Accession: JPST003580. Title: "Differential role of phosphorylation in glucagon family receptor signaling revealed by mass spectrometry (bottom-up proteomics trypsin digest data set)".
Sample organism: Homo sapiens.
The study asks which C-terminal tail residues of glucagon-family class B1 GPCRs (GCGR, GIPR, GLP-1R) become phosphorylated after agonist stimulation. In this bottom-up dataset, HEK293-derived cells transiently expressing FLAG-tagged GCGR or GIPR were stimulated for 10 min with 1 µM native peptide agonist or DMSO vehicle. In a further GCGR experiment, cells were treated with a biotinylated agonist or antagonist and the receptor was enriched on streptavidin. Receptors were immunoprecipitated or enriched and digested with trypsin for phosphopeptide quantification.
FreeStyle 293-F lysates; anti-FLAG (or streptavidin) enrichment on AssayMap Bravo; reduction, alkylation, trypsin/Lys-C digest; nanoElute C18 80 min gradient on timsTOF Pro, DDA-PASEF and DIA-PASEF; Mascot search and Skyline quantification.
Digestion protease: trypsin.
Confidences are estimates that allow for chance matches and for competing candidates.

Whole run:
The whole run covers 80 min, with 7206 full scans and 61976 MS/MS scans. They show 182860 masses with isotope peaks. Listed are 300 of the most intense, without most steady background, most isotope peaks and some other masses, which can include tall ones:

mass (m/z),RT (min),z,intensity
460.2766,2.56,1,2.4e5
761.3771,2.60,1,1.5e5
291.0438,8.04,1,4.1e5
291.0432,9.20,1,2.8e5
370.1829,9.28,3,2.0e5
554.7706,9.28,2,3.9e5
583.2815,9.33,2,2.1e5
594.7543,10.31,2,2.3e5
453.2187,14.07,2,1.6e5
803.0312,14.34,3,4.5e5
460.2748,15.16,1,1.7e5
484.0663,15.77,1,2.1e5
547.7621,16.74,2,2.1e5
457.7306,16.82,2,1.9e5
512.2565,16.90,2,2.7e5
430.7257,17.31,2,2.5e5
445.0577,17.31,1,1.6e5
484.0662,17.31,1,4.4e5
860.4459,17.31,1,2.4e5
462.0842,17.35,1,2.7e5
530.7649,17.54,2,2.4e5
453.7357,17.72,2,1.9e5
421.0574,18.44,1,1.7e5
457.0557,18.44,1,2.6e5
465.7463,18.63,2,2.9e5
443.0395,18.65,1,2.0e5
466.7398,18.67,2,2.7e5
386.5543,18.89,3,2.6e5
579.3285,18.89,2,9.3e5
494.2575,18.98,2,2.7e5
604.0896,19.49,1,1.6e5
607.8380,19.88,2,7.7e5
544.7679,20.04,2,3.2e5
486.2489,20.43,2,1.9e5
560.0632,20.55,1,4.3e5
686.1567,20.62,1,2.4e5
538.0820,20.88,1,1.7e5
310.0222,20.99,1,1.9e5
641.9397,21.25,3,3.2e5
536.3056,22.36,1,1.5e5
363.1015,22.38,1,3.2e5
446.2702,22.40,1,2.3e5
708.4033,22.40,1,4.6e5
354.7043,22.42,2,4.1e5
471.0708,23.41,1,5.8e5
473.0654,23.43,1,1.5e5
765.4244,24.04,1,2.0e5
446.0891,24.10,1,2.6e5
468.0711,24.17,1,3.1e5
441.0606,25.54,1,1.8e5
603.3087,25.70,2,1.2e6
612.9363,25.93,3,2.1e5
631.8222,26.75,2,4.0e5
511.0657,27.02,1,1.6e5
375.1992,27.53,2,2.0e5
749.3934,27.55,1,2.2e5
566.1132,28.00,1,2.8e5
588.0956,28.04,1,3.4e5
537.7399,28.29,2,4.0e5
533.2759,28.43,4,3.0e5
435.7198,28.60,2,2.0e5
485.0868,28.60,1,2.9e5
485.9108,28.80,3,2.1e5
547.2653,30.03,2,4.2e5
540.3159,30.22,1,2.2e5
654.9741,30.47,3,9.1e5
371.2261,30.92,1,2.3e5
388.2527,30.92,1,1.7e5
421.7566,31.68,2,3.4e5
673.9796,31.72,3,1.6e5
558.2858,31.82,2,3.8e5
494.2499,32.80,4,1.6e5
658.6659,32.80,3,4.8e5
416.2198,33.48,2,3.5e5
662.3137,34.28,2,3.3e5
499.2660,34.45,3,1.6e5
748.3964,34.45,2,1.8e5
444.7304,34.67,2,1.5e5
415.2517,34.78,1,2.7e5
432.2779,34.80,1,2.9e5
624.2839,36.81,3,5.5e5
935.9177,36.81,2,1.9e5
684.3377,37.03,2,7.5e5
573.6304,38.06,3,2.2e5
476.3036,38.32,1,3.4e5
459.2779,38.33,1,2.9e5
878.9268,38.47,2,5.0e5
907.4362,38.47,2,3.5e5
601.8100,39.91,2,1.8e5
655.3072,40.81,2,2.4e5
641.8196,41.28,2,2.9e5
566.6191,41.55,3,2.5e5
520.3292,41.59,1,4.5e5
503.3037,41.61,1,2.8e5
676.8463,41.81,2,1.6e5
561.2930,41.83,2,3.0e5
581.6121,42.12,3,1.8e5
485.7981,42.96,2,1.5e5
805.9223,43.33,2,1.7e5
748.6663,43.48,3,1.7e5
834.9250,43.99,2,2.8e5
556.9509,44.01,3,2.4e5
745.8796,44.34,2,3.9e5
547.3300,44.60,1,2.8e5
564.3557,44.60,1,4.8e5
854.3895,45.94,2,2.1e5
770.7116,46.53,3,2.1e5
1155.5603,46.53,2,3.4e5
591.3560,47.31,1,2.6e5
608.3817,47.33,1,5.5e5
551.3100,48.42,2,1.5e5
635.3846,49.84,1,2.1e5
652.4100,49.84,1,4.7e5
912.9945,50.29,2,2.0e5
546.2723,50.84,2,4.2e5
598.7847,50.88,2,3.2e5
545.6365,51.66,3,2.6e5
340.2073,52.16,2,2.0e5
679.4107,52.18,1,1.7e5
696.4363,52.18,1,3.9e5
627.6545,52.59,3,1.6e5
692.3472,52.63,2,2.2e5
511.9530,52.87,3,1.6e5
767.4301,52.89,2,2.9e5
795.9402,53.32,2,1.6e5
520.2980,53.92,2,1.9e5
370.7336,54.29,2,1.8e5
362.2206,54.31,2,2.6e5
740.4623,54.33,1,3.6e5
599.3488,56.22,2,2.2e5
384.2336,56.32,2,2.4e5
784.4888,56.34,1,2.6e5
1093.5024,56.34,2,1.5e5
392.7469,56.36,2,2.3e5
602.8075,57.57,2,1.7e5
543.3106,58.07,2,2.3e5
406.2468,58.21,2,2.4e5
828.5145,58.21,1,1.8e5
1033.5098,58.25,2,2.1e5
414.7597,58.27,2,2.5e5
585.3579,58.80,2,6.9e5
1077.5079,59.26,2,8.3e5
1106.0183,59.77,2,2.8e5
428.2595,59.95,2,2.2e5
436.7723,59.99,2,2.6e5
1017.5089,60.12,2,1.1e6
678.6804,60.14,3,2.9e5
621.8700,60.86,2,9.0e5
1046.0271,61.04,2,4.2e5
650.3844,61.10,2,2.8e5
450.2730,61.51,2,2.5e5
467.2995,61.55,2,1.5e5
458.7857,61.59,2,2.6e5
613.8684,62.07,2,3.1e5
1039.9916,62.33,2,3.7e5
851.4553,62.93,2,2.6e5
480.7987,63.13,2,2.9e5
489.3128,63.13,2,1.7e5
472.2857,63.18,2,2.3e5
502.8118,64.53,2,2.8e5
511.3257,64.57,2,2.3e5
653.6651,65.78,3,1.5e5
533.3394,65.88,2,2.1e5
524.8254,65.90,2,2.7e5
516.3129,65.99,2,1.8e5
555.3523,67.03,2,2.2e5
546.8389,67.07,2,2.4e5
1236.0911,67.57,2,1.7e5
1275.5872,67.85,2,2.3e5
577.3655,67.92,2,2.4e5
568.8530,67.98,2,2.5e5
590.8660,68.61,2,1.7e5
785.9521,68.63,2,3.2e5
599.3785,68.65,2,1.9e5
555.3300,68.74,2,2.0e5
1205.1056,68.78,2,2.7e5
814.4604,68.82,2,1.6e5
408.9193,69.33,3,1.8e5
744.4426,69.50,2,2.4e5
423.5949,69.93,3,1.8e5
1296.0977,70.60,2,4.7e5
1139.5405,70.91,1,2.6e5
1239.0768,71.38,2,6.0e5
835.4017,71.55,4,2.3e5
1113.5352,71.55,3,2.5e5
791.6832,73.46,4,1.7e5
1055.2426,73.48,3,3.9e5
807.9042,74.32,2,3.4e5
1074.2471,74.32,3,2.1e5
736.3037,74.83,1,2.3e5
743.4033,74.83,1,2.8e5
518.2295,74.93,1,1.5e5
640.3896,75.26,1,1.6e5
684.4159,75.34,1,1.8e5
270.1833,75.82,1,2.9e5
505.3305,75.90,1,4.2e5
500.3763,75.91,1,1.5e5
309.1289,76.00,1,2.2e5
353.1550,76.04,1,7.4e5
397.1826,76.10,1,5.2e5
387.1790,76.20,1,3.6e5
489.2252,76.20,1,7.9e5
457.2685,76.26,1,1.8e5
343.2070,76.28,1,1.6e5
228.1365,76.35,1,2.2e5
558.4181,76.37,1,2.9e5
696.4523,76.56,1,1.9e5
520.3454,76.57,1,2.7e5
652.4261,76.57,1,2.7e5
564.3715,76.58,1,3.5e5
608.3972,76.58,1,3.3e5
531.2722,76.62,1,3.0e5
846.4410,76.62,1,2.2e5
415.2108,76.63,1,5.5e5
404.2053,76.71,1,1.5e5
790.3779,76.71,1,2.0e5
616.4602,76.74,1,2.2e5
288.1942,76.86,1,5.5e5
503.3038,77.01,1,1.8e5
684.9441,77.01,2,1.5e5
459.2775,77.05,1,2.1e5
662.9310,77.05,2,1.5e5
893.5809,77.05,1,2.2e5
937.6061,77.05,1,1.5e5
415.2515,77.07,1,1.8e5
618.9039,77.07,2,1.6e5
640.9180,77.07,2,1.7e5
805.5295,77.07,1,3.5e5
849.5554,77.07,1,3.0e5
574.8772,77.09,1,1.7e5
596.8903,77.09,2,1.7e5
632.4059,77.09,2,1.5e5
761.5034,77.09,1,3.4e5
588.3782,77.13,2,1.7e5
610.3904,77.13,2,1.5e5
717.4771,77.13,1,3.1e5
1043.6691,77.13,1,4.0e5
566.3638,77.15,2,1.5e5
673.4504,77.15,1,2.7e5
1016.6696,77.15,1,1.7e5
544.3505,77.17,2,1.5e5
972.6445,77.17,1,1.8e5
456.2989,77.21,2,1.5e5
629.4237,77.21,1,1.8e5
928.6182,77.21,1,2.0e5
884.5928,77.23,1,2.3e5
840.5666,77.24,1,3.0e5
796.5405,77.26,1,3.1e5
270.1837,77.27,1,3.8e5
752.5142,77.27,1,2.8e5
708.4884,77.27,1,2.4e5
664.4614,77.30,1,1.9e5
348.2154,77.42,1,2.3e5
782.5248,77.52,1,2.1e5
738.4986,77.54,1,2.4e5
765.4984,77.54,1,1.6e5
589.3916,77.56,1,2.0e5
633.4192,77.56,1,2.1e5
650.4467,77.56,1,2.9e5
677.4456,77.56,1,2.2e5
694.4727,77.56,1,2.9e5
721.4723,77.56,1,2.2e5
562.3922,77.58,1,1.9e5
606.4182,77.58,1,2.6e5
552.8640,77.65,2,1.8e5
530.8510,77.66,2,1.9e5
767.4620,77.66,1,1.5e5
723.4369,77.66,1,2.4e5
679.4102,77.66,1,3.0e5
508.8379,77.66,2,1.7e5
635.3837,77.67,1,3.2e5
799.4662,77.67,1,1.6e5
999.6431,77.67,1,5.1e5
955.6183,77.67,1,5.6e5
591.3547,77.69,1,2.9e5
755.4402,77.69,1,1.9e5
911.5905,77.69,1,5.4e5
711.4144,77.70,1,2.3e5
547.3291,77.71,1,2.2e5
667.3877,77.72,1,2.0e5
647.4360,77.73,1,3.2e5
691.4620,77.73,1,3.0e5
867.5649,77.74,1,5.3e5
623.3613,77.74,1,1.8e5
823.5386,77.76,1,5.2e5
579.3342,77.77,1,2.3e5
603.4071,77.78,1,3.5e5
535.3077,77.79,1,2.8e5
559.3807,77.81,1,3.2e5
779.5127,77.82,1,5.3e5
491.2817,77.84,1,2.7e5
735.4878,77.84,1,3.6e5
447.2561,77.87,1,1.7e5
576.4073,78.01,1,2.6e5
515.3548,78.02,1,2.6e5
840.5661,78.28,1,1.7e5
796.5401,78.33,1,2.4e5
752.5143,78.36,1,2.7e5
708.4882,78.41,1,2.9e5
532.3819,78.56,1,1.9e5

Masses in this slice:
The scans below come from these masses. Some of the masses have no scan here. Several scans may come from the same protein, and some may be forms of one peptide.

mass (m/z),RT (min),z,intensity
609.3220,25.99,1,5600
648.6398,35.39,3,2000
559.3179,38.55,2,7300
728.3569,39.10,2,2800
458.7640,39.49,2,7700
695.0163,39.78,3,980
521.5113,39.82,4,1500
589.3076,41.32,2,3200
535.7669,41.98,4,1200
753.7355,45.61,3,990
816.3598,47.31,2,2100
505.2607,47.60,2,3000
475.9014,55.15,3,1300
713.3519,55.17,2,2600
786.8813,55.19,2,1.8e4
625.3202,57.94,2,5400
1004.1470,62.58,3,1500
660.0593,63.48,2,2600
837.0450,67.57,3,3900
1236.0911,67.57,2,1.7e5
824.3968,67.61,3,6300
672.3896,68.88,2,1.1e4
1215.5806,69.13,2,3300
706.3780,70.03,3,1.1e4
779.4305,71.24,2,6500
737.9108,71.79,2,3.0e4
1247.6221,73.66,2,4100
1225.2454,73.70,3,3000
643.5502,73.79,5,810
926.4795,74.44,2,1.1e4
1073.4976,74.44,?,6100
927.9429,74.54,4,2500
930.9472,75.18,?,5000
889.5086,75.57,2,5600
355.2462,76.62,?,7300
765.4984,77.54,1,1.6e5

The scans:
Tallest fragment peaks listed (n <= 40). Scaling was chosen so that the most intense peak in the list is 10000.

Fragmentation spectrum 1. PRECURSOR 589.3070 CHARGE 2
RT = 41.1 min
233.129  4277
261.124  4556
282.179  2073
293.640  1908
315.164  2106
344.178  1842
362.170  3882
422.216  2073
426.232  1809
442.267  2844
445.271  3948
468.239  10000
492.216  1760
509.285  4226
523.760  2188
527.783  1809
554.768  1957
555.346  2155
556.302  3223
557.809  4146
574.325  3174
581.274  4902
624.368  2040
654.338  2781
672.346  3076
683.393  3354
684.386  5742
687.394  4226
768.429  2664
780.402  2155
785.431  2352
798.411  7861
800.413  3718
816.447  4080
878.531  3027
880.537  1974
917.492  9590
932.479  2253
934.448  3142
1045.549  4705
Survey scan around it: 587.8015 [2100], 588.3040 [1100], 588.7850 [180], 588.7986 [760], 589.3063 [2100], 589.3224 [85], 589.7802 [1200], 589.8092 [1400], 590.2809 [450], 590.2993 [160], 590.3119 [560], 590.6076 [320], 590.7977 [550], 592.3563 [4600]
Leading candidate: M[Oxidation]LTELEKALN
Est. probability: 0.99
Source protein: Protein S100-A8 (S100A8, P05109)
Identified fragments: 233.129: a2+ | 261.124: b2+ | 344.178: int. LTE | 362.170: b3+ | 422.216: b7-H2O++ | 445.271: y4+ | 556.302: y5-H2O+ | 687.394: y6+ | 816.447: y7+ | 917.492: y8+ | 932.479: b8+ | 1045.549: b9+

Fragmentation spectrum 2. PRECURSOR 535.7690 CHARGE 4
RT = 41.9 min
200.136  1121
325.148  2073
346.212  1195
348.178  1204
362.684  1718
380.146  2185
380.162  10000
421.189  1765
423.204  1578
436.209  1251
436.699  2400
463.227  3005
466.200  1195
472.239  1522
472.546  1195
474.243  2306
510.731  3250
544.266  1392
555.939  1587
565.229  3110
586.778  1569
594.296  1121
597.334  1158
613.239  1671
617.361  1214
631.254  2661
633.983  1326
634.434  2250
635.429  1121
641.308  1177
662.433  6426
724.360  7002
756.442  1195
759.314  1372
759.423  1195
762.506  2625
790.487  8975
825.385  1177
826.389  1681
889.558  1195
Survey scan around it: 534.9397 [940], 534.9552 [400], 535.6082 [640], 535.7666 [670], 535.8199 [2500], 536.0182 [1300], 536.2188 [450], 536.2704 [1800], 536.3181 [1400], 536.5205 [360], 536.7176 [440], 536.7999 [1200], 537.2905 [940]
Leading candidate: [Carbamidomethyl]-HPDSHQLFIGNLPHEVDK
Est. probability: 0.25
Close rivals: HPDSH[Carbamidomethyl]QLFIGNLPHEVDK (0.05); H[Carbamidomethyl]PDSHQLFIGNLPHEVDK (0.05)
Source protein: Ras GTPase-activating protein-binding protein 1 (G3BP1, Q13283), if the peptide is right
Identified fragments, assuming the first: 362.684: y6++ | 380.162: b6++ | 436.699: b7++ | 463.227: int. PHEV | 472.239: y4-H2O+ | 586.778: b10-NH3++ | 631.254: b5+ | 724.360: y6+ | 759.314: b6+

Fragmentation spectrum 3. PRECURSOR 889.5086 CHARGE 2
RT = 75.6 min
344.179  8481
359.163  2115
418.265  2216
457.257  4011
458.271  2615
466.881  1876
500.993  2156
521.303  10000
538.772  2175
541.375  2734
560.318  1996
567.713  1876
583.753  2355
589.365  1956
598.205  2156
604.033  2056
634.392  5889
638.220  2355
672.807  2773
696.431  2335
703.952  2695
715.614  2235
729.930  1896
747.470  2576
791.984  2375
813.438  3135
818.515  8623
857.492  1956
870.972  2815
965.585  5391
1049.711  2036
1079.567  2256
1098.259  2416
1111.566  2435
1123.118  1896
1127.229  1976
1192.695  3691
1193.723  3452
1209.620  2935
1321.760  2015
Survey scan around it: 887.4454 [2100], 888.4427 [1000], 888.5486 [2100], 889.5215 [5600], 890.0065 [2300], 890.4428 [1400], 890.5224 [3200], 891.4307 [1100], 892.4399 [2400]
Leading candidate: [Acetyl]-STLLENIFAIINLFK
Est. probability: 0.99
Source protein: Filaggrin (FLG, P20930), a common contaminant
Identified fragments: 344.179: b3+ | 457.257: b4+ | 521.303: y4+ | 634.392: y5+ | 747.470: y6+ | 813.438: b7+ | 818.515: y7+ | 965.585: y8+ | 1192.695: y10+ | 1321.760: y11+

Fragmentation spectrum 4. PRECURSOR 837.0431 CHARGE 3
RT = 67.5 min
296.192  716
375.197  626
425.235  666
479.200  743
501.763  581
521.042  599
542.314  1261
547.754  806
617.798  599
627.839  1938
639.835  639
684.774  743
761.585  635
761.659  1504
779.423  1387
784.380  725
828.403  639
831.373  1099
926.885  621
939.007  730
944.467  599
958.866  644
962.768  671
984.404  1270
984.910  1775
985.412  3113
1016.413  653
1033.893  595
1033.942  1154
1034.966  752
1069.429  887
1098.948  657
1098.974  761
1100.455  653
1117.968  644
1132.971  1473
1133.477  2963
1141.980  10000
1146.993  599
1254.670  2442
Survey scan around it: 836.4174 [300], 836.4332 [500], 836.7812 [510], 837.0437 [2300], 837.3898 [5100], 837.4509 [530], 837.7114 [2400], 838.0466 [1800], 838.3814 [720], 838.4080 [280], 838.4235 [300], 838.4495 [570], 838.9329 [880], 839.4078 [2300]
Leading candidate: LISEVDSDGDGEISFQEFLTAAK with a calcium ion in place of two protons (+37.947 Da) (unlocalised)
Est. probability: 0.40
Source protein: Calmodulin-like protein 5 (CALML5, Q9NZT1), a common contaminant, if the peptide is right
Identified fragments: 296.192: b3-H2O+ | 425.235: b4-H2O+ | 542.314: b5+ | 627.839: y11++ | 779.423: y7+ | 831.373: prec-NH3+++ | 926.885: y17++ | 984.404: y18++ | 984.910: y18++ isotope | 985.412: y18++ 2nd isotope | 1033.942: y19++ | 1132.971: y21-H2O++ | 1133.477: y21-NH3++ | 1141.980: y21++ | 1254.670: y11+

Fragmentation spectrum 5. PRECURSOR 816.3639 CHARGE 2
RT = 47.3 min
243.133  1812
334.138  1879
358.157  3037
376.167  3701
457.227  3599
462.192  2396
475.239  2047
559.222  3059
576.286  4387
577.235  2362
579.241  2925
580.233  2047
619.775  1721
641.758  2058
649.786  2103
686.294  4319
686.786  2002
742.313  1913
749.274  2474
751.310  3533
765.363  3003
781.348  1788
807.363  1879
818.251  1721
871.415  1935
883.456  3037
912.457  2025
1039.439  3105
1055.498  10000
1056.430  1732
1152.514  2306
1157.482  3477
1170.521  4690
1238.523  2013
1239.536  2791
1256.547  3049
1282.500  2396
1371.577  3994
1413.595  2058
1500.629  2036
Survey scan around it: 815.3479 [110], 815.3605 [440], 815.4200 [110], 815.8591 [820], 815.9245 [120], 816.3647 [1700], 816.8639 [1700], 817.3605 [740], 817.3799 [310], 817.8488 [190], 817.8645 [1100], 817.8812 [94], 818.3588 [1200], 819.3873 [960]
Leading candidate: AFDQDGDGHITVDEL
Est. probability: 0.99
Source protein: Calmodulin-like protein 5 (CALML5, Q9NZT1), a common contaminant
Identified fragments: 243.133: y2-H2O+ | 334.138: b3+ | 358.157: y3-H2O+ | 376.167: y3+ | 457.227: y4-H2O+ | 462.192: b4+ | 475.239: y4+ | 559.222: b5-H2O+ | 576.286: y5+ | 577.235: b5+ | 579.241: b11++ | 619.775: b12-H2O++ | 649.786: y12++ | 686.294: b13++ | 742.313: b14-NH3++ | 749.274: b7+ | 807.363: prec-H2O++ | 883.456: y8+ | 1055.498: y10+ | 1056.430: b10+ | 1152.514: y11-H2O+ | 1157.482: b11+ | 1170.521: y11+ | 1238.523: b12-H2O+ | 1239.536: b12-NH3+ | 1256.547: b12+ | 1371.577: b13+ | 1413.595: y13+ | 1500.629: b14+

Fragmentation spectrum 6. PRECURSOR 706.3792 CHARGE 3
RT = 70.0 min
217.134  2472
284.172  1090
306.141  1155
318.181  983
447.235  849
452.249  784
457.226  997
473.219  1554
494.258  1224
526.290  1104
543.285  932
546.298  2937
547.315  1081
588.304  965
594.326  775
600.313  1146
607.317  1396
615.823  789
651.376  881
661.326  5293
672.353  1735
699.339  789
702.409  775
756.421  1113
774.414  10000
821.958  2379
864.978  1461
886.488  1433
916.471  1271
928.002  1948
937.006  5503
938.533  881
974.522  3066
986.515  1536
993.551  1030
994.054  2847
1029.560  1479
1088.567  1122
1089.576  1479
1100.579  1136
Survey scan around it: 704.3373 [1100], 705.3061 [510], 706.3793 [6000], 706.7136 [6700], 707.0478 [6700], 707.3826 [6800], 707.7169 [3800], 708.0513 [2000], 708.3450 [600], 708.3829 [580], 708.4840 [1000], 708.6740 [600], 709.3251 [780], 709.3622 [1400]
Leading candidate: MLTELEKALNSIIDVYHK
Est. probability: 0.99
Source protein: Protein S100-A8 (S100A8, P05109)
Identified fragments: 217.134: a2+ | 284.172: y2+ | 318.181: a3+ | 447.235: y3+ | 473.219: int. TELE | 546.298: y4+ | 588.304: b5+ | 607.317: b11-NH3++ | 615.823: b11++ | 661.326: y5+ | 672.353: b12++ | 699.339: b6-H2O+ | 756.421: y13-H2O++ | 774.414: y6+ | 821.958: y14++ | 886.488: y15++ | 916.471: b8+ | 928.002: y16-H2O++ | 937.006: y16++ | 974.522: y8+ | 993.551: y17++ | 1029.560: b9+ | 1088.567: y9+ | 1089.576: y9+ isotope

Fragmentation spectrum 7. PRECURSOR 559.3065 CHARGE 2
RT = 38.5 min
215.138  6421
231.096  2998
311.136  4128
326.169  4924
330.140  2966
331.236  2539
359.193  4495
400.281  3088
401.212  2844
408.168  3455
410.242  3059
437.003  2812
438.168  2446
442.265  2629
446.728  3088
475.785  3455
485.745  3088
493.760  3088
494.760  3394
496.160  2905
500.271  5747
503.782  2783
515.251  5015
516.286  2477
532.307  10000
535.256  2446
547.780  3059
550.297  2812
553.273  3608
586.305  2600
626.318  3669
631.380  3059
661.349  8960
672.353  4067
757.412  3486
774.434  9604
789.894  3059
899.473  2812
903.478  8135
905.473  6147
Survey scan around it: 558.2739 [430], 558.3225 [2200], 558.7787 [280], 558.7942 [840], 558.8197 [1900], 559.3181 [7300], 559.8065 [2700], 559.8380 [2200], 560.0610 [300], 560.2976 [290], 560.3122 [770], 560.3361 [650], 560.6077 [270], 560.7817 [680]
Leading candidate: LTELEKALNS
Est. probability: 0.80
Source protein: Protein S100-A8 (S100A8, P05109), if the peptide is right
Identified fragments: 215.138: b2+ | 326.169: b3-H2O+ | 442.265: int. LEKA | 493.760: y9-H2O++ | 500.271: int. ELEK | 532.307: y5+ | 550.297: prec-H2O++ | 586.305: b5+ | 661.349: y6+ | 757.412: y7-NH3+ | 774.434: y7+ | 903.478: y8+

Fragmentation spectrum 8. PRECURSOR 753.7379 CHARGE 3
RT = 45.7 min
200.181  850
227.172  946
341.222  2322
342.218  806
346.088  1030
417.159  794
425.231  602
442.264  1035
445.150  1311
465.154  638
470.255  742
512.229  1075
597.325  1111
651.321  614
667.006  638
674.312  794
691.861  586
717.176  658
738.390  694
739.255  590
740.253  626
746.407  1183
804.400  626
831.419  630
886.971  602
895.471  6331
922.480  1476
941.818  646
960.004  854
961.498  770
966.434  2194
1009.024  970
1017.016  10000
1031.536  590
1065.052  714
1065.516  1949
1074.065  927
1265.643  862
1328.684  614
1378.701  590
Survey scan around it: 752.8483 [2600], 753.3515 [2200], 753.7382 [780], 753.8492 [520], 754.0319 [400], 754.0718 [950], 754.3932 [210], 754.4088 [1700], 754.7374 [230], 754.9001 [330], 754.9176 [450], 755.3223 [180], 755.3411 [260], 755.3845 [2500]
Leading candidate: IINEPTAAAIAYGLDKREGEK
Est. probability: 0.90
Source protein: Endoplasmic reticulum chaperone BiP (HSPA5, P11021)
Identified fragments: 227.172: b2+ | 341.222: b3+ | 442.264: a4+ | 470.255: b4+ | 746.407: y6+ | 886.971: y17-NH3++ | 895.471: y17++ | 960.004: y18++ | 1017.016: y19++ | 1031.536: y9+ | 1065.052: y20-NH3++ | 1265.643: y11+

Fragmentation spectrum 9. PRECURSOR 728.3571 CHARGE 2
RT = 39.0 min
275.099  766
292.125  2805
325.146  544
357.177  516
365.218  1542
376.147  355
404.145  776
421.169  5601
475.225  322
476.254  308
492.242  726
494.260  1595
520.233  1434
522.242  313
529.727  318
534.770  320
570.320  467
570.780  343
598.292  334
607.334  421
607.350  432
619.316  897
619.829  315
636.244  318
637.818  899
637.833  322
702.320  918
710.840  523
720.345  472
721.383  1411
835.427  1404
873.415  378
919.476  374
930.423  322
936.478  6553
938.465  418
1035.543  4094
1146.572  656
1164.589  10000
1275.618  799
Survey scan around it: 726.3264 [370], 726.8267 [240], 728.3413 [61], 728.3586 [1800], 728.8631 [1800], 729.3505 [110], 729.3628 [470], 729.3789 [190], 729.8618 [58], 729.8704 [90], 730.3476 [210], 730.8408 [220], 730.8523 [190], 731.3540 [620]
Leading candidate: YQEVTNNLEFAK
Est. probability: 0.99
Source protein: Caprin-1 (CAPRIN1, Q14444)
Identified fragments: 275.099: b2-NH3+ | 292.125: b2+ | 357.177: int. QEV | 365.218: y3+ | 404.145: b3-NH3+ | 421.169: b3+ | 476.254: y4-H2O+ | 492.242: a4+ | 494.260: y4+ | 520.233: b4+ | 607.350: y5+ | 637.818: y11-H2O++ | 721.383: y6+ | 835.427: y7+ | 936.478: y8+ | 1035.543: y9+ | 1146.572: y10-H2O+ | 1164.589: y10+ | 1275.618: y11-NH3+

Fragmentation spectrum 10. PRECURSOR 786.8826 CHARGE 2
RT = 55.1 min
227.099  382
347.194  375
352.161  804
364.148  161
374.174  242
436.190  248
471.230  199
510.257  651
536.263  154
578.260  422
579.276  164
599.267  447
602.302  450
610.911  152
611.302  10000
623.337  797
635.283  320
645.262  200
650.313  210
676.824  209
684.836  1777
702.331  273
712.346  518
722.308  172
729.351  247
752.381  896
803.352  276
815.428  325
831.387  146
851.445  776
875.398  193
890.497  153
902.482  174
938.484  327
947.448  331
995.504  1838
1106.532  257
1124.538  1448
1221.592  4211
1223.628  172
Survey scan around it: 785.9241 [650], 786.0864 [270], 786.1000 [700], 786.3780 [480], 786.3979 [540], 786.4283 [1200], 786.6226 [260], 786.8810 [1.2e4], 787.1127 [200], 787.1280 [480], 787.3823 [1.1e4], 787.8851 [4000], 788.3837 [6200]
Leading candidate: FGFPEGSVELYAEK
Est. probability: 0.99
Source protein: Small ribosomal subunit protein uS3 (RPS3, P23396)
Identified fragments: 347.194: y3+ | 352.161: b3+ | 364.148: int. YAE | 510.257: y4+ | 578.260: b5+ | 599.267: int. PEGSVE | 602.302: y11-H2O++ | 611.302: y11++ | 623.337: y5+ | 635.283: b6+ | 684.836: y12++ | 722.308: b7+ | 752.381: y6+ | 851.445: y7+ | 938.484: y8+ | 995.504: y9+ | 1106.532: y10-H2O+ | 1124.538: y10+ | 1221.592: y11+

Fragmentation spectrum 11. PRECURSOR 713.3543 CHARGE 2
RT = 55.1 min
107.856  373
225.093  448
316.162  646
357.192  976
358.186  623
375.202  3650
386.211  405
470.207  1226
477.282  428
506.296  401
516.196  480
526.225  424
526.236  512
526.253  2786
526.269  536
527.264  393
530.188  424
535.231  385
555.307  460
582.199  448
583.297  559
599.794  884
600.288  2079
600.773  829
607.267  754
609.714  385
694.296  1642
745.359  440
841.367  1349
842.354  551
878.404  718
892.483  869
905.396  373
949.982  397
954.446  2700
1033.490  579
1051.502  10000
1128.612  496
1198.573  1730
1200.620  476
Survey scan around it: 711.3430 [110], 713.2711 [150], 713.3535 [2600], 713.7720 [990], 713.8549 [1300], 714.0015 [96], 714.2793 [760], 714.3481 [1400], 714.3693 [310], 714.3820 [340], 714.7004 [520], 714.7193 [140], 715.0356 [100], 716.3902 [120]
Leading candidate: NLFPLFSHYC[Carbamidomethyl]K
Est. probability: 0.99
Source protein: RAD50-interacting protein 1 (RINT1, Q6NUQ1)
Identified fragments: 357.192: b3-H2O+ | 375.202: b3+ | 470.207: y3+ | 526.253: y8++ | 535.231: int. FSHY | 599.794: y9++ | 607.267: y4+ | 694.296: y5+ | 841.367: y6+ | 954.446: y7+ | 1033.490: y8-H2O+ | 1051.502: y8+ | 1198.573: y9+

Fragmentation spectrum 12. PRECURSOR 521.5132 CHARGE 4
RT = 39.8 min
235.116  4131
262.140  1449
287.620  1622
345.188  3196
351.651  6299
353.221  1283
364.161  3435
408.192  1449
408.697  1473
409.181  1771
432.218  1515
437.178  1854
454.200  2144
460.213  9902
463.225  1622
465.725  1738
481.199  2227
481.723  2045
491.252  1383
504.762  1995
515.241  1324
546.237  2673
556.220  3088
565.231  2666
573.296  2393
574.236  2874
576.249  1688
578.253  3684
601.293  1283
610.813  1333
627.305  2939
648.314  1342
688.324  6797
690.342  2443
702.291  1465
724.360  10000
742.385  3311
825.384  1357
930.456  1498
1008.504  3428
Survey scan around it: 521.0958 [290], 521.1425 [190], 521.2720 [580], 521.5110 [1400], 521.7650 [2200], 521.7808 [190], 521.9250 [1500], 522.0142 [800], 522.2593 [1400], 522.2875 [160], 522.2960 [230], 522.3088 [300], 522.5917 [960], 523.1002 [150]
Leading candidate: HPDSHQLFIGNLPHEVDK
Est. probability: 0.99
Source protein: Ras GTPase-activating protein-binding protein 1 (G3BP1, Q13283)
Identified fragments: 235.116: b2+ | 262.140: y2+ | 287.620: b5++ | 351.651: b6++ | 364.161: int. PHE | 408.192: b7++ | 408.697: b7++ isotope | 409.181: a4+ | 437.178: b4+ | 463.225: int. PHEV | 481.199: int. HEVD | 481.723: b8++ | 504.762: y9++ | 546.237: a5+ | 556.220: b5-H2O+ | 565.231: int. PDSHQ | 574.236: b5+ | 578.253: int. PHEVD | 627.305: y5+ | 702.291: b6+ | 724.360: y6+ | 1008.504: y9+

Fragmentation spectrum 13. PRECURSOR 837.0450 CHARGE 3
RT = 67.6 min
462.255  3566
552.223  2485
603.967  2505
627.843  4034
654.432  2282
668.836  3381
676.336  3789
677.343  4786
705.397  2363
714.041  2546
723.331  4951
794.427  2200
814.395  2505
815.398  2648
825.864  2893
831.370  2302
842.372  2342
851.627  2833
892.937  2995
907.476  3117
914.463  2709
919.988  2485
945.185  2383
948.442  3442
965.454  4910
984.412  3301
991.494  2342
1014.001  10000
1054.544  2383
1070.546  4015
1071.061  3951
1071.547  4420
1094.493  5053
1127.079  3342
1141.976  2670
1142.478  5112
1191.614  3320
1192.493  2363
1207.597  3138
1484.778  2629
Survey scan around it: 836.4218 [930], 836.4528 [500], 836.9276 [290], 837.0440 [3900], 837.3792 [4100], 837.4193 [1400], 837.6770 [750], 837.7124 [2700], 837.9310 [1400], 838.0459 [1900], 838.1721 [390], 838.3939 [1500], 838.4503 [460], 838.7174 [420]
Leading candidate: LISEVDSDGDGEISFQEFLTAAK + a calcium ion in place of two protons (+37.947 Da) (site open)
Est. probability: 0.40
Source protein: Calmodulin-like protein 5 (CALML5, Q9NZT1), a common contaminant, if the peptide is right
Identified fragments: 627.843: y11++ | 825.864: y15++ | 831.370: prec-NH3+++ | 907.476: y8+ | 984.412: y18++ | 1054.544: y9+ | 1141.976: y21++ | 1142.478: y21++ isotope

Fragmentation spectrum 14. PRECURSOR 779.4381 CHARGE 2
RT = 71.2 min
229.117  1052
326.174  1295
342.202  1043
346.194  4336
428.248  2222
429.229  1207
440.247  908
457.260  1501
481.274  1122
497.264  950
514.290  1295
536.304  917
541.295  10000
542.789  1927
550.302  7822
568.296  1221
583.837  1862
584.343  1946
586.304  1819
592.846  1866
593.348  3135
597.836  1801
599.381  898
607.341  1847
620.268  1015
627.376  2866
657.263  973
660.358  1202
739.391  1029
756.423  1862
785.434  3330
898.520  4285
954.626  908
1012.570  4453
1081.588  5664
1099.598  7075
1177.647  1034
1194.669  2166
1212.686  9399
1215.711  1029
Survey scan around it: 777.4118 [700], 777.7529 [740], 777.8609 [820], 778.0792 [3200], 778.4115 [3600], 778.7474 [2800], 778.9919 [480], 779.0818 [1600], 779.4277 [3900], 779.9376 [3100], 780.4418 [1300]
Leading candidate: LTELEKALNSIIDV
Est. probability: 0.99
Source protein: Protein S100-A8 (S100A8, P05109)
Identified fragments: 229.117: int. ID | 326.174: b3-H2O+ | 342.202: int. IID | 346.194: y3+ | 428.248: int. LNSI | 457.260: b4+ | 541.295: b10-H2O++ | 542.789: y10-NH3++ | 550.302: b10++ | 568.296: b5-H2O+ | 586.304: b5+ | 597.836: b11-H2O++ | 660.358: y6+ | 756.423: y7-NH3+ | 785.434: b7+ | 898.520: b8+ | 1012.570: b9+ | 1081.588: b10-H2O+ | 1099.598: b10+ | 1194.669: b11-H2O+ | 1212.686: b11+

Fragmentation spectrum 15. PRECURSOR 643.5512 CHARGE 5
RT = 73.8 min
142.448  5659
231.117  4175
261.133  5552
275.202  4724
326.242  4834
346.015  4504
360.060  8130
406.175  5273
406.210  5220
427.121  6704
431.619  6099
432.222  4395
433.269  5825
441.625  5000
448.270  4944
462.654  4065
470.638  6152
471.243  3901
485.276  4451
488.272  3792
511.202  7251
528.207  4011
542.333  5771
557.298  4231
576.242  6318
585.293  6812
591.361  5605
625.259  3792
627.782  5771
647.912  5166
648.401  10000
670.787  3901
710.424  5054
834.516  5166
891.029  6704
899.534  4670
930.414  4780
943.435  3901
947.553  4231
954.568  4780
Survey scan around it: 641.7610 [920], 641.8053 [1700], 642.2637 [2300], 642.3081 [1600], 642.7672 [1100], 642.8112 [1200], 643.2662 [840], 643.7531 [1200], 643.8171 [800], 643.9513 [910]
Leading candidate: ELDINTDGAVNFQEFLILVIKMGVAAHKK
Est. probability: 0.60
Source protein: Protein S100-A8 (S100A8, P05109), if the peptide is right
Identified fragments: 471.243: b4+ | 585.293: b5+ | 591.361: y11++ | 647.912: y12++ | 710.424: y7+ | 834.516: y15++ | 954.568: y17-NH3++

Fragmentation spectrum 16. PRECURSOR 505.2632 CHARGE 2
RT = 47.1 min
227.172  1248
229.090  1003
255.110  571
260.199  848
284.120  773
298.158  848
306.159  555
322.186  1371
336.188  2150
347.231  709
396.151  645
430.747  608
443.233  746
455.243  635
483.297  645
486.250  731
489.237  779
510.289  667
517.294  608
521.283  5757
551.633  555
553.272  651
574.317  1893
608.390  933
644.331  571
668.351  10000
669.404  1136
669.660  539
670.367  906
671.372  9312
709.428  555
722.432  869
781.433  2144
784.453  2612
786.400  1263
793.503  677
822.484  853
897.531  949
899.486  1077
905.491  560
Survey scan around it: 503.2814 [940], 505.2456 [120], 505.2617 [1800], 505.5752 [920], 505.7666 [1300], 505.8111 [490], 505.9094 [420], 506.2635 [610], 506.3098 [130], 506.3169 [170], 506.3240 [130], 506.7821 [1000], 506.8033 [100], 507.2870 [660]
Leading candidate: NNIFAQFR
Est. probability: 0.98
Source protein: Exocyst complex component 6 (EXOC6, Q8TAG9)
Identified fragments: 229.090: b2+ | 322.186: y2+ | 489.237: b4+ | 521.283: y4+ | 668.351: y5+ | 781.433: y6+

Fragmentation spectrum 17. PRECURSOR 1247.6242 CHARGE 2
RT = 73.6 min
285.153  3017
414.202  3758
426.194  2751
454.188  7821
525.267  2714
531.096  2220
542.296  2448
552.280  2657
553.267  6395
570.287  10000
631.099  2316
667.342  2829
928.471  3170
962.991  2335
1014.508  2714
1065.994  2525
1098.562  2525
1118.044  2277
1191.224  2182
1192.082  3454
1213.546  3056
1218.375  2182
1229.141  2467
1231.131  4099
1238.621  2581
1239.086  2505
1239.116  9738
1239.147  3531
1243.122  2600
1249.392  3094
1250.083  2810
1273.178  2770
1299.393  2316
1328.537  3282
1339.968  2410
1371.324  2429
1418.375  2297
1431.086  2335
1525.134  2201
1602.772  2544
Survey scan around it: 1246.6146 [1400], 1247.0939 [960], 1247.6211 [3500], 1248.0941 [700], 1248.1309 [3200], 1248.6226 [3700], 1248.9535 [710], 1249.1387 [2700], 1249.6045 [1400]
Leading candidate: none found

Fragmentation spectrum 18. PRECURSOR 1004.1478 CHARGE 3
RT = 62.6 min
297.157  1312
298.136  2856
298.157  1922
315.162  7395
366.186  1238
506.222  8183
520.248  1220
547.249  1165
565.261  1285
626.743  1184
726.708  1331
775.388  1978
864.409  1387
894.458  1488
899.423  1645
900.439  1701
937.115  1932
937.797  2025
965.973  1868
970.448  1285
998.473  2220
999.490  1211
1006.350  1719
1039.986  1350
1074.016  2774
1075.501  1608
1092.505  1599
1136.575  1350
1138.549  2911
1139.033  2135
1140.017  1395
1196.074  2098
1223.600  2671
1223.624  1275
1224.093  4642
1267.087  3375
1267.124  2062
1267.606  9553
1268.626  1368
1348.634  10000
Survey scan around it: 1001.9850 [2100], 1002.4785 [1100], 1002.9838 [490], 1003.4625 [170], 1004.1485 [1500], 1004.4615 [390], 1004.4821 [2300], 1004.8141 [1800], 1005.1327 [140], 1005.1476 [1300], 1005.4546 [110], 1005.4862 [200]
Leading candidate: NSIYSGLEAFGDVKLEDTYFDRDVEK
Est. probability: 0.60
Source protein: Hydroxymethylglutaryl-CoA synthase, cytoplasmic (HMGCS1, Q01581), if the peptide is right
Identified fragments: 297.157: b3-H2O+ | 298.136: b3-NH3+ | 315.162: b3+ | 547.249: b5-H2O+ | 565.261: b5+ | 864.409: b8+ | 899.423: y23+++ | 998.473: prec-NH3+++ | 1074.016: y18++ | 1138.549: y19++ | 1223.600: y21++ | 1224.093: y21++ isotope | 1267.124: y22++ | 1348.634: y23++

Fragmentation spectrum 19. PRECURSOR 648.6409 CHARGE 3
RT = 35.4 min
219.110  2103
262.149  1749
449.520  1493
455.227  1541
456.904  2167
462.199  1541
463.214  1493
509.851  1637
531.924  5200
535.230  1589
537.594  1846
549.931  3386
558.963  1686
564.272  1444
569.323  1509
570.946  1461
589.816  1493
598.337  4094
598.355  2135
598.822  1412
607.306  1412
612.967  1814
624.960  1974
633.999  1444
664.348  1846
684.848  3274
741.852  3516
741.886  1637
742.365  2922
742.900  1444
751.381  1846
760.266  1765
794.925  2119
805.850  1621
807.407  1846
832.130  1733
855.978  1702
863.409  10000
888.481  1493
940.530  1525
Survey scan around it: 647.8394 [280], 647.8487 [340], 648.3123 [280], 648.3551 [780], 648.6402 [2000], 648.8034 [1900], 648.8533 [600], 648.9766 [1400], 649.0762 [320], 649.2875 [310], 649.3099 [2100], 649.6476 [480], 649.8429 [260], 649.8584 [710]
Leading candidate: AFDQDGDGHITVDELRR
Est. probability: 0.90
Source protein: Calmodulin-like protein 5 (CALML5, Q9NZT1), a common contaminant
Identified fragments: 219.110: b2+ | 462.199: b4+ | 589.816: y10-NH3++ | 598.337: y10++ | 624.960: y16+++ | 863.409: y15++ | 888.481: y7+

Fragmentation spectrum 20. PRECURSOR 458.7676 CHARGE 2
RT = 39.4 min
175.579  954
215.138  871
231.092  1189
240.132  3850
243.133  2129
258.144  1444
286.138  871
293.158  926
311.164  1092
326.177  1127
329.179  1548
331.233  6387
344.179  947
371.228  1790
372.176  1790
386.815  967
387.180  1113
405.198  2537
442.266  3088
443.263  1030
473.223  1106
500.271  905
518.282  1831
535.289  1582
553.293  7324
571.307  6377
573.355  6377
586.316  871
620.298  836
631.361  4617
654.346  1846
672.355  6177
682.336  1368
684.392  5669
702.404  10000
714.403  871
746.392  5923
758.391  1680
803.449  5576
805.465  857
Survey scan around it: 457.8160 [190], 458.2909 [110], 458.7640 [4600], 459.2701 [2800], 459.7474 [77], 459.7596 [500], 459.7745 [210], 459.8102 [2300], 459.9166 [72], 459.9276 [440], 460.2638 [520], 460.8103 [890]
Leading candidate: LTELEKAL
Est. probability: 0.98
Source protein: Protein S100-A8 (S100A8, P05109)
Identified fragments: 215.138: b2+ | 326.177: b3-H2O+ | 329.179: int. EKA | 331.233: y3+ | 344.179: b3+ | 371.228: int. LEK | 372.176: int. ELE | 442.266: y4-H2O+ | 473.223: int. TELE | 500.271: int. ELEK | 573.355: y5+ | 586.316: b5+ | 684.392: y6-H2O+ | 702.404: y6+ | 714.403: b6+ | 803.449: y7+

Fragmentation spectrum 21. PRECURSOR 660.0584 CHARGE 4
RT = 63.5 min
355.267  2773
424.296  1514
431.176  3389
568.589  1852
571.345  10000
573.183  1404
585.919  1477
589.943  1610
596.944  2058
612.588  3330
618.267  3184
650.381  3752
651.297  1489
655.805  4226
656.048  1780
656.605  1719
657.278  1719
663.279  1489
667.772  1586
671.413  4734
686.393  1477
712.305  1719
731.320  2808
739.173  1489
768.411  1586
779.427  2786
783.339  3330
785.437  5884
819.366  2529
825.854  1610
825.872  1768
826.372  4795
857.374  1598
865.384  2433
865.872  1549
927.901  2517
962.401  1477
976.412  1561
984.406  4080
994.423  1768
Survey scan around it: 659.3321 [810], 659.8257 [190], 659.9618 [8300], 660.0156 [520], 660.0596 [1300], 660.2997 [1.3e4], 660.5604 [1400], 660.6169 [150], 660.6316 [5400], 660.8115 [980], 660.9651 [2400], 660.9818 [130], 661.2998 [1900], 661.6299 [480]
Leading candidate: KLISEVDSDGDGEISFQEFLTAAK, carrying a calcium ion in place of two protons (+37.947 Da) at an undetermined site
Est. probability: 0.40
Source protein: Calmodulin-like protein 5 (CALML5, Q9NZT1), a common contaminant, if the peptide is right
Identified fragments: 355.267: b3+ | 424.296: b4-H2O+ | 431.176: int. SEVD | 571.345: b5+ | 650.381: y6+ | 655.805: prec-NH3++++ | 731.320: y13-NH3++ | 768.411: b7-NH3+ | 779.427: y7+ | 783.339: b15-H2O++ | 785.437: b7+ | 825.872: y15++ | 857.374: b16-NH3++ | 865.872: b16++ | 984.406: y18++ | 994.423: b18++

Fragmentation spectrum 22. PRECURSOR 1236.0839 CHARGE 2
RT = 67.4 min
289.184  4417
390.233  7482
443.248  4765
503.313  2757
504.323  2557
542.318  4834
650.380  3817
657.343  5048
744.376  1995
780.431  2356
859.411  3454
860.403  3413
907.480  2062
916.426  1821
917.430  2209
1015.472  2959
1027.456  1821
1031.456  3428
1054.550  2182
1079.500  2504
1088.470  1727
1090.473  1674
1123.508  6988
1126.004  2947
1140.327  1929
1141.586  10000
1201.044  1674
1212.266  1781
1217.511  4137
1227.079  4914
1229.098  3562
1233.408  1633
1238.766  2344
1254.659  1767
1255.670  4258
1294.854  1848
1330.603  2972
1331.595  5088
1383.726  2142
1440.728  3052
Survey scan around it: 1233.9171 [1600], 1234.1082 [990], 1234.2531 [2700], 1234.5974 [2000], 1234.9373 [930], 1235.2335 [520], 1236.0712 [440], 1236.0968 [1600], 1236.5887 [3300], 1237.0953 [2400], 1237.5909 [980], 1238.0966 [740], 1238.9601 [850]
Leading candidate: LISEVDSDGDGEISFQEFLTAAK
Est. probability: 0.99
Source protein: Calmodulin-like protein 5 (CALML5, Q9NZT1), a common contaminant
Identified fragments: 289.184: y3+ | 390.233: y4+ | 443.248: b4+ | 503.313: y5+ | 542.318: b5+ | 650.380: y6+ | 657.343: b6+ | 744.376: b7+ | 859.411: b8+ | 907.480: y8+ | 916.426: b9+ | 1031.456: b10+ | 1054.550: y9+ | 1079.500: y20++ | 1088.470: b11+ | 1141.586: y10+ | 1217.511: b12+ | 1227.079: prec-H2O++ | 1254.659: y11+ | 1330.603: b13+ | 1383.726: y12+ | 1440.728: y13+

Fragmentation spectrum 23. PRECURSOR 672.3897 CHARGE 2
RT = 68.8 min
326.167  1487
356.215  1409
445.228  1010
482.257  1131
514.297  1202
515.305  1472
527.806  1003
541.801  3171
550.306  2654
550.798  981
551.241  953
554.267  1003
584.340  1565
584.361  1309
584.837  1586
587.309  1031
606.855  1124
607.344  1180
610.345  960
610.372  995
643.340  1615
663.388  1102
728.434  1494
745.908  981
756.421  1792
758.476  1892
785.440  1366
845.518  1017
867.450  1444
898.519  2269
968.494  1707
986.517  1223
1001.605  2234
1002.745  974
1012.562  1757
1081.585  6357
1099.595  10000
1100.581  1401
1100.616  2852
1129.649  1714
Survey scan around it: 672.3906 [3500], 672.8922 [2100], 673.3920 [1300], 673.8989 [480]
Relative to scan 14, the neutral mass is about 214.10 Da lighter. The peaks in common include scan 14's b7+, b8+, b9+, b10+ and b10++.
Leading candidate: LTELEKALNSII
Est. probability: 0.99
Source protein: Protein S100-A8 (S100A8, P05109)
Identified fragments: 326.167: b3-H2O+ | 541.801: b10-NH3++ | 550.306: b10++ | 606.855: b11++ | 607.344: y11-NH3++ | 663.388: prec-H2O++ | 758.476: y7+ | 785.440: b7+ | 898.519: b8+ | 1012.562: b9+ | 1081.585: b10-H2O+ | 1099.595: b10+ | 1129.649: y10+

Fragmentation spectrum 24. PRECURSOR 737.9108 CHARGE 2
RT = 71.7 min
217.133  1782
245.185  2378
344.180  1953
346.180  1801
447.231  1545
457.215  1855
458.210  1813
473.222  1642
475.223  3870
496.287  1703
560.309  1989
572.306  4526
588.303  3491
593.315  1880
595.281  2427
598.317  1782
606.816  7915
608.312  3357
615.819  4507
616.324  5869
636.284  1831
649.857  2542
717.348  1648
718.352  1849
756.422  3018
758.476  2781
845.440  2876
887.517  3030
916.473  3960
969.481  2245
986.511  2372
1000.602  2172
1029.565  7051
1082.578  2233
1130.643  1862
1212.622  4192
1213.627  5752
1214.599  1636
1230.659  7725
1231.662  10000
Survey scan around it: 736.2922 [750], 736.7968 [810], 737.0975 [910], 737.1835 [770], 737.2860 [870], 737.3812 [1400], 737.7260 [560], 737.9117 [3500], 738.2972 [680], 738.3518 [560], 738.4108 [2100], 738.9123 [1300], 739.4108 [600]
Compared with scan 23, this peptide measures about 131.04 Da heavier. The peaks in common include that scan's y7+. Moved by the same mass, divided by the ion's charge: scan 23's b7+ to 916.473 (b8+ here), b8+ to 1029.565 (b9+ here), b10+ to 1230.659 (b11+ here), b10++ to 615.819 (b11++ here).
Leading candidate: MLTELEKALNSII
Est. probability: 0.99
Source protein: Protein S100-A8 (S100A8, P05109)
Identified fragments: 217.133: a2+ | 245.185: y2+ | 344.180: int. LTE | 346.180: b3+ | 457.215: b4-H2O+ | 473.222: int. TELE | 475.223: b4+ | 560.309: a5+ | 572.306: b10++ | 588.303: b5+ | 606.816: b11-H2O++ | 615.819: b11++ | 616.324: b11++ isotope | 717.348: b6+ | 758.476: y7+ | 845.440: b7+ | 887.517: y8+ | 916.473: b8+ | 1000.602: y9+ | 1029.565: b9+ | 1212.622: b11-H2O+ | 1213.627: b11-NH3+ | 1230.659: b11+ | 1231.662: b11+ isotope

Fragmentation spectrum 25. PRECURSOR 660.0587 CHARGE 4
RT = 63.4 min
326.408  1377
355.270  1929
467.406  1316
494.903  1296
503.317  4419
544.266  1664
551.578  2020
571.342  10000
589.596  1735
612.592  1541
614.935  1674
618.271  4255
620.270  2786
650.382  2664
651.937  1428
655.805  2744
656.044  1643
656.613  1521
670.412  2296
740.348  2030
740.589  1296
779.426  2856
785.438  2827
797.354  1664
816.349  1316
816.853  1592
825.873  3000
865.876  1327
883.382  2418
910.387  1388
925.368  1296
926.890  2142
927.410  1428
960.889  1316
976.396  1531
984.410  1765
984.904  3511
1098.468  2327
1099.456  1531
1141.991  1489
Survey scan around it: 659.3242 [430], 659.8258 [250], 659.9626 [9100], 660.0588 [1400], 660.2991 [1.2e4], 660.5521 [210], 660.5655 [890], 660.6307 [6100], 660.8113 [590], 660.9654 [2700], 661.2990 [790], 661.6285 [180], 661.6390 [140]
Leading candidate: KLISEVDSDGDGEISFQEFLTAAK with a calcium ion in place of two protons (+37.947 Da) (unlocalised)
Est. probability: 0.90
Source protein: Calmodulin-like protein 5 (CALML5, Q9NZT1), a common contaminant
Identified fragments: 355.270: b3+ | 503.317: y5+ | 571.342: b5+ | 650.382: y6+ | 655.805: prec-NH3++++ | 670.412: b6+ | 779.426: y7+ | 785.438: b7+ | 797.354: y14++ | 816.853: y15-H2O++ | 825.873: y15++ | 865.876: b16++ | 883.382: y16++ | 926.890: y17++ | 984.410: y18++ | 984.904: y18++ isotope | 1098.468: y20++ | 1141.991: y21++

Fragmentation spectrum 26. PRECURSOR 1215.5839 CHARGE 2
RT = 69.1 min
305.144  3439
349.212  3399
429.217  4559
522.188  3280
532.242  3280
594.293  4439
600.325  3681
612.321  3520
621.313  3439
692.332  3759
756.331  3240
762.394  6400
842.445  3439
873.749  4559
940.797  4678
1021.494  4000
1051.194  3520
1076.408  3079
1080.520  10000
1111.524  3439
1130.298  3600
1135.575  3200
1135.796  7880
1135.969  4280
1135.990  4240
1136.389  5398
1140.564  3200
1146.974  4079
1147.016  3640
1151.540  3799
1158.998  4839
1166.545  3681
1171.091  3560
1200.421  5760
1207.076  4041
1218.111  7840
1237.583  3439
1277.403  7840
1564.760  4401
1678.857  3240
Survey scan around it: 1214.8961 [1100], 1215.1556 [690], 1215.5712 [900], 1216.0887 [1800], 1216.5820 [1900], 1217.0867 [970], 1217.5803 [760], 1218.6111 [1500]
Leading candidate: MTTLFC[Carbamidomethyl]INVLSEVC[Carbamidomethyl]GQDITTK
Est. probability: 0.90
Source protein: Serine/threonine-protein phosphatase 2A 65 kDa regulatory subunit A alpha isoform (PPP2R1A, P30153)
Identified fragments: 349.212: y3+ | 429.217: b4-H2O+ | 594.293: b5+ | 762.394: y7+ | 1021.494: y9+ | 1080.520: b9+ | 1207.076: prec-NH3++ | 1237.583: y11+

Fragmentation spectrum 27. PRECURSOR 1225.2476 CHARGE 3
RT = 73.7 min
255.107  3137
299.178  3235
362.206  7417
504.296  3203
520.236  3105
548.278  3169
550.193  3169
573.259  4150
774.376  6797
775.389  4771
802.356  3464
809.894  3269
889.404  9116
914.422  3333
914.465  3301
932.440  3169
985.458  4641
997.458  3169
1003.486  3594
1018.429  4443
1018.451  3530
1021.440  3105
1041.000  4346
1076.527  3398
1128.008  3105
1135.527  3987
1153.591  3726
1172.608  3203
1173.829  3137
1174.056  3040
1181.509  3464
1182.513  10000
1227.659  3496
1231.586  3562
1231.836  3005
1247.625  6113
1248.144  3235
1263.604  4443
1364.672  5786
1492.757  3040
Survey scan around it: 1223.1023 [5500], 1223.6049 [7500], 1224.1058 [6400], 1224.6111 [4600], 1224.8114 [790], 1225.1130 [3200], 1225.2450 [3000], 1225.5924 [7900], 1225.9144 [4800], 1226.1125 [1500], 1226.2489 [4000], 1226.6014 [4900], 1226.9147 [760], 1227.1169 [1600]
Leading candidate: ELGLLDC[Carbamidomethyl]VSYITGASGSTWALANLYEDPEWSQK
Est. probability: 0.90
Source protein: Cytosolic phospholipase A2 beta (PLA2G4B, P0C869)
Identified fragments: 362.206: y3+ | 520.236: int. NLYE | 548.278: y4+ | 774.376: y6+ | 889.404: y7+ | 1018.451: y8+ | 1181.509: y9+ | 1263.604: b11+ | 1364.672: b12+ | 1492.757: b14+

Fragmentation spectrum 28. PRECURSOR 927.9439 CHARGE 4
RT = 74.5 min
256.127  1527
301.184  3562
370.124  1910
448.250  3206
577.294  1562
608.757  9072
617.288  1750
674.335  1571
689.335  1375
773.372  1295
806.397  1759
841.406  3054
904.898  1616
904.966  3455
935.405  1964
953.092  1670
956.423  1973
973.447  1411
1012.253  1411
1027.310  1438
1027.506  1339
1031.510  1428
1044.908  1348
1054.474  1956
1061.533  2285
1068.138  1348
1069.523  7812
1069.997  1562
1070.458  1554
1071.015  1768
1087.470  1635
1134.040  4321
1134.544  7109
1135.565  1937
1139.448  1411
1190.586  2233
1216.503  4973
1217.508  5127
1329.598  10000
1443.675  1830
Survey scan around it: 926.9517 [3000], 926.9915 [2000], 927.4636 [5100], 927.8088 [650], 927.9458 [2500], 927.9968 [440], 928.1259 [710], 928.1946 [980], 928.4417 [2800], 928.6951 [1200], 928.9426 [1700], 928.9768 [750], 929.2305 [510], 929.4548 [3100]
Leading candidate: FFVHFYDMEIIEEEAFLAWKEDITQEFPGK
Est. probability: 0.90
Source protein: Eukaryotic translation initiation factor 4 gamma 2 (EIF4G2, P78344)
Identified fragments: 301.184: y3+ | 448.250: y4+ | 577.294: y5+ | 608.757: b9++ | 806.397: y7+ | 841.406: b6+ | 904.966: y15++ | 956.423: b7+ | 1069.523: y18++ | 1087.470: b8+ | 1134.040: y19++ | 1134.544: y19++ isotope | 1190.586: y20++ | 1216.503: b9+ | 1217.508: b9+ isotope | 1329.598: b10+ | 1443.675: b23-NH3++

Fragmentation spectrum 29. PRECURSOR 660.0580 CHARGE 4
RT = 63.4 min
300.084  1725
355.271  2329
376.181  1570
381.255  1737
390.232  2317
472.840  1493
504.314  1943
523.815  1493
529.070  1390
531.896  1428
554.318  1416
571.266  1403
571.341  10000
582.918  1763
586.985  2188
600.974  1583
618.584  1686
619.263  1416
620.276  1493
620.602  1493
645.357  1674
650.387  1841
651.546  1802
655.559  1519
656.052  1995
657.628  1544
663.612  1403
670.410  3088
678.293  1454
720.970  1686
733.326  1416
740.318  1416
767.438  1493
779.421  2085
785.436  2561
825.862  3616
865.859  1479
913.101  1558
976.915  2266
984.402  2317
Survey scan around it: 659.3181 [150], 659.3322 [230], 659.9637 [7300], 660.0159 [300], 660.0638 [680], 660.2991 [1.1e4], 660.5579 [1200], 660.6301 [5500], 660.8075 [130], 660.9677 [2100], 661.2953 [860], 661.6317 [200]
Leading candidate: KLISEVDSDGDGEISFQEFLTAAK + a calcium ion in place of two protons (+37.947 Da) (site open)
Est. probability: 0.40
Source protein: Calmodulin-like protein 5 (CALML5, Q9NZT1), a common contaminant, if the peptide is right
Identified fragments: 355.271: b3+ | 390.232: y4+ | 554.318: b5-NH3+ | 571.341: b5+ | 650.387: y6+ | 655.559: prec-H2O++++ | 670.410: b6+ | 740.318: b14-NH3++ | 767.438: b7-H2O+ | 779.421: y7+ | 785.436: b7+ | 825.862: y15++ | 865.859: b16++ | 984.402: y18++

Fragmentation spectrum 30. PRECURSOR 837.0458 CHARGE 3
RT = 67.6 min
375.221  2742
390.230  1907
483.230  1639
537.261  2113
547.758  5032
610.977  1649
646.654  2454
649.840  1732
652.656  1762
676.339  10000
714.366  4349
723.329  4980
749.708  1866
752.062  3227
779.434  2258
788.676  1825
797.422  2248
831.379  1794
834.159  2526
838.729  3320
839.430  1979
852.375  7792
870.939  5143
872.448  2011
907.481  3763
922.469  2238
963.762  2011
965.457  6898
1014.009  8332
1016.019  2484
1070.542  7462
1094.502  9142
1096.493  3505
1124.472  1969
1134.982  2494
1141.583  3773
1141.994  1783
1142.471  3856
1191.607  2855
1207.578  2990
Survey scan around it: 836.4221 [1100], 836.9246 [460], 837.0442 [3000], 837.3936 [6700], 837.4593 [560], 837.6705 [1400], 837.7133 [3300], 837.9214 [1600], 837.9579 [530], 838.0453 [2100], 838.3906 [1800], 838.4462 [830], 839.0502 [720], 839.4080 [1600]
Leading candidate: LISEVDSDGDGEISFQEFLTAAK + a calcium ion in place of two protons (+37.947 Da) (site open)
Est. probability: 0.40
Source protein: Calmodulin-like protein 5 (CALML5, Q9NZT1), a common contaminant, if the peptide is right
Identified fragments: 390.230: y4+ | 779.434: y7+ | 831.379: prec-NH3+++ | 907.481: y8+ | 1141.583: y10+ | 1141.994: y21++

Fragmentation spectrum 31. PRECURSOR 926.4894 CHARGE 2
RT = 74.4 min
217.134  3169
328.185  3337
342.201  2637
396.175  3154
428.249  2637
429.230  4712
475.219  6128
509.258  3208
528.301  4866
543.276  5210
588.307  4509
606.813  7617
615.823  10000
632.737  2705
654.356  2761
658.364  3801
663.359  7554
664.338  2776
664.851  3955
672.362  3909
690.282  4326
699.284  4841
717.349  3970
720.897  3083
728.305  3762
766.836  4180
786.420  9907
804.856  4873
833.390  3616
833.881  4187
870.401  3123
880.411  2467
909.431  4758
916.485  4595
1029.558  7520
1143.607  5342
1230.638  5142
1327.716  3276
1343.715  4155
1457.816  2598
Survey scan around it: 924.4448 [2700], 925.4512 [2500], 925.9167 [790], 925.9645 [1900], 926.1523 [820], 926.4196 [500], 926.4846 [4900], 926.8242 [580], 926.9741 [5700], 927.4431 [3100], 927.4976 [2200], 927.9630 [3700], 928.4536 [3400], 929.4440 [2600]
Relative to scan 6, the neutral mass is about 265.15 Da lighter. The peaks in common include that scan's b5+, b8+, b9+, b11++ and b12++. Shifted by that mass: scan 6's y5+ to 396.175 (y3+ here), y6+ to 509.258 (y4+ here).
Leading candidate: MLTELEKALNSIIDVY
Est. probability: 0.99
Source protein: Protein S100-A8 (S100A8, P05109)
Identified fragments: 217.134: a2+ | 328.185: int. IDV | 342.201: int. IID | 396.175: y3+ | 428.249: int. LNSI | 429.230: int. SIID | 475.219: b4+ | 509.258: y4+ | 588.307: b5+ | 606.813: b11-H2O++ | 615.823: b11++ | 663.359: b12-H2O++ | 672.362: b12++ | 717.349: b6+ | 786.420: b14++ | 916.485: b8+ | 1029.558: b9+ | 1143.607: b10+ | 1230.638: b11+ | 1343.715: b12+

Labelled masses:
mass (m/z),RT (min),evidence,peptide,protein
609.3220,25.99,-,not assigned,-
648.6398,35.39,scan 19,AFDQDGDGHITVDELRR,"CALML5, a contaminant"
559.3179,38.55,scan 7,LTELEKALNS (uncertain),"S100A8, if the peptide is right"
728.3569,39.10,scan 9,YQEVTNNLEFAK,CAPRIN1
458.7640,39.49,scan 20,LTELEKAL,S100A8
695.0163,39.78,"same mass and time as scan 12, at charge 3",HPDSHQLFIGNLPHEVDK,G3BP1
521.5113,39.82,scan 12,HPDSHQLFIGNLPHEVDK,G3BP1
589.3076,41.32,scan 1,M[Oxidation]LTELEKALN,S100A8
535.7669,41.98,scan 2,[Carbamidomethyl]-HPDSHQLFIGNLPHEVDK (only a guess),"G3BP1, if the peptide is right"
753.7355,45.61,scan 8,IINEPTAAAIAYGLDKREGEK,HSPA5
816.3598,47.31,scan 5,AFDQDGDGHITVDEL,"CALML5, a contaminant"
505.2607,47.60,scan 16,NNIFAQFR,EXOC6
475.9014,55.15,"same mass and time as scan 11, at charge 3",NLFPLFSHYC[Carbamidomethyl]K,RINT1
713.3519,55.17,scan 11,NLFPLFSHYC[Carbamidomethyl]K,RINT1
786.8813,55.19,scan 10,FGFPEGSVELYAEK,RPS3
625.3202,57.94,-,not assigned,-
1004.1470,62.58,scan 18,NSIYSGLEAFGDVKLEDTYFDRDVEK (uncertain),"HMGCS1, if the peptide is right"
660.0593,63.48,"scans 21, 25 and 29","KLISEVDSDGDGEISFQEFLTAAK plus a calcium ion in place of two protons (+37.947 Da), site not determined","CALML5, a contaminant"
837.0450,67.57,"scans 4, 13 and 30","LISEVDSDGDGEISFQEFLTAAK and a calcium ion in place of two protons (+37.947 Da), position not fixed by the fragments (only a guess)","CALML5, a contaminant, if the peptide is right"
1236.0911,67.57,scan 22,LISEVDSDGDGEISFQEFLTAAK,"CALML5, a contaminant"
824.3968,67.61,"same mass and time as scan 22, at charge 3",LISEVDSDGDGEISFQEFLTAAK,"CALML5, a contaminant"
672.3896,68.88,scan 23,LTELEKALNSII,S100A8
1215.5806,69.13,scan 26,MTTLFC[Carbamidomethyl]INVLSEVC[Carbamidomethyl]GQDITTK,PPP2R1A
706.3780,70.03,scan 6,MLTELEKALNSIIDVYHK,S100A8
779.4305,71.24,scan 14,LTELEKALNSIIDV,S100A8
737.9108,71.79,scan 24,MLTELEKALNSII,S100A8
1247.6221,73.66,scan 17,not assigned,-
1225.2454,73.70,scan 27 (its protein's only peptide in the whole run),ELGLLDC[Carbamidomethyl]VSYITGASGSTWALANLYEDPEWSQK,PLA2G4B (rests on one peptide)
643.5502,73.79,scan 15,ELDINTDGAVNFQEFLILVIKMGVAAHKK (uncertain),"S100A8, if the peptide is right"
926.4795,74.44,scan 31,MLTELEKALNSIIDVY,S100A8
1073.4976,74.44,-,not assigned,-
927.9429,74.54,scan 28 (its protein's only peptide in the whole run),FFVHFYDMEIIEEEAFLAWKEDITQEFPGK,EIF4G2 (rests on one peptide)
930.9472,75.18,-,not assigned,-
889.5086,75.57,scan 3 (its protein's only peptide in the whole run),[Acetyl]-STLLENIFAIINLFK,"FLG, a contaminant (rests on one peptide)"
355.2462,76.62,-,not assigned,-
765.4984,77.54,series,"likely an ethoxylated polymer, one of a series with steps of C2H4O",-

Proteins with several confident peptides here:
- Scans 1, 6, 14, 20, 23, 24 and 31: 7 peptides of Protein S100-A8 (S100A8, P05109). These scans cover residues 1-18 of its 93 residues. Scans 7 and 15 may belong here too.
- Scans 5, 19, 22 and 25: 4 peptides of Calmodulin-like protein 5 (CALML5, Q9NZT1), a common contaminant. These scans cover residues 51-74 and 89-105 of its 146 residues. Scans 4, 13, 21, 29 and 30 may belong here too.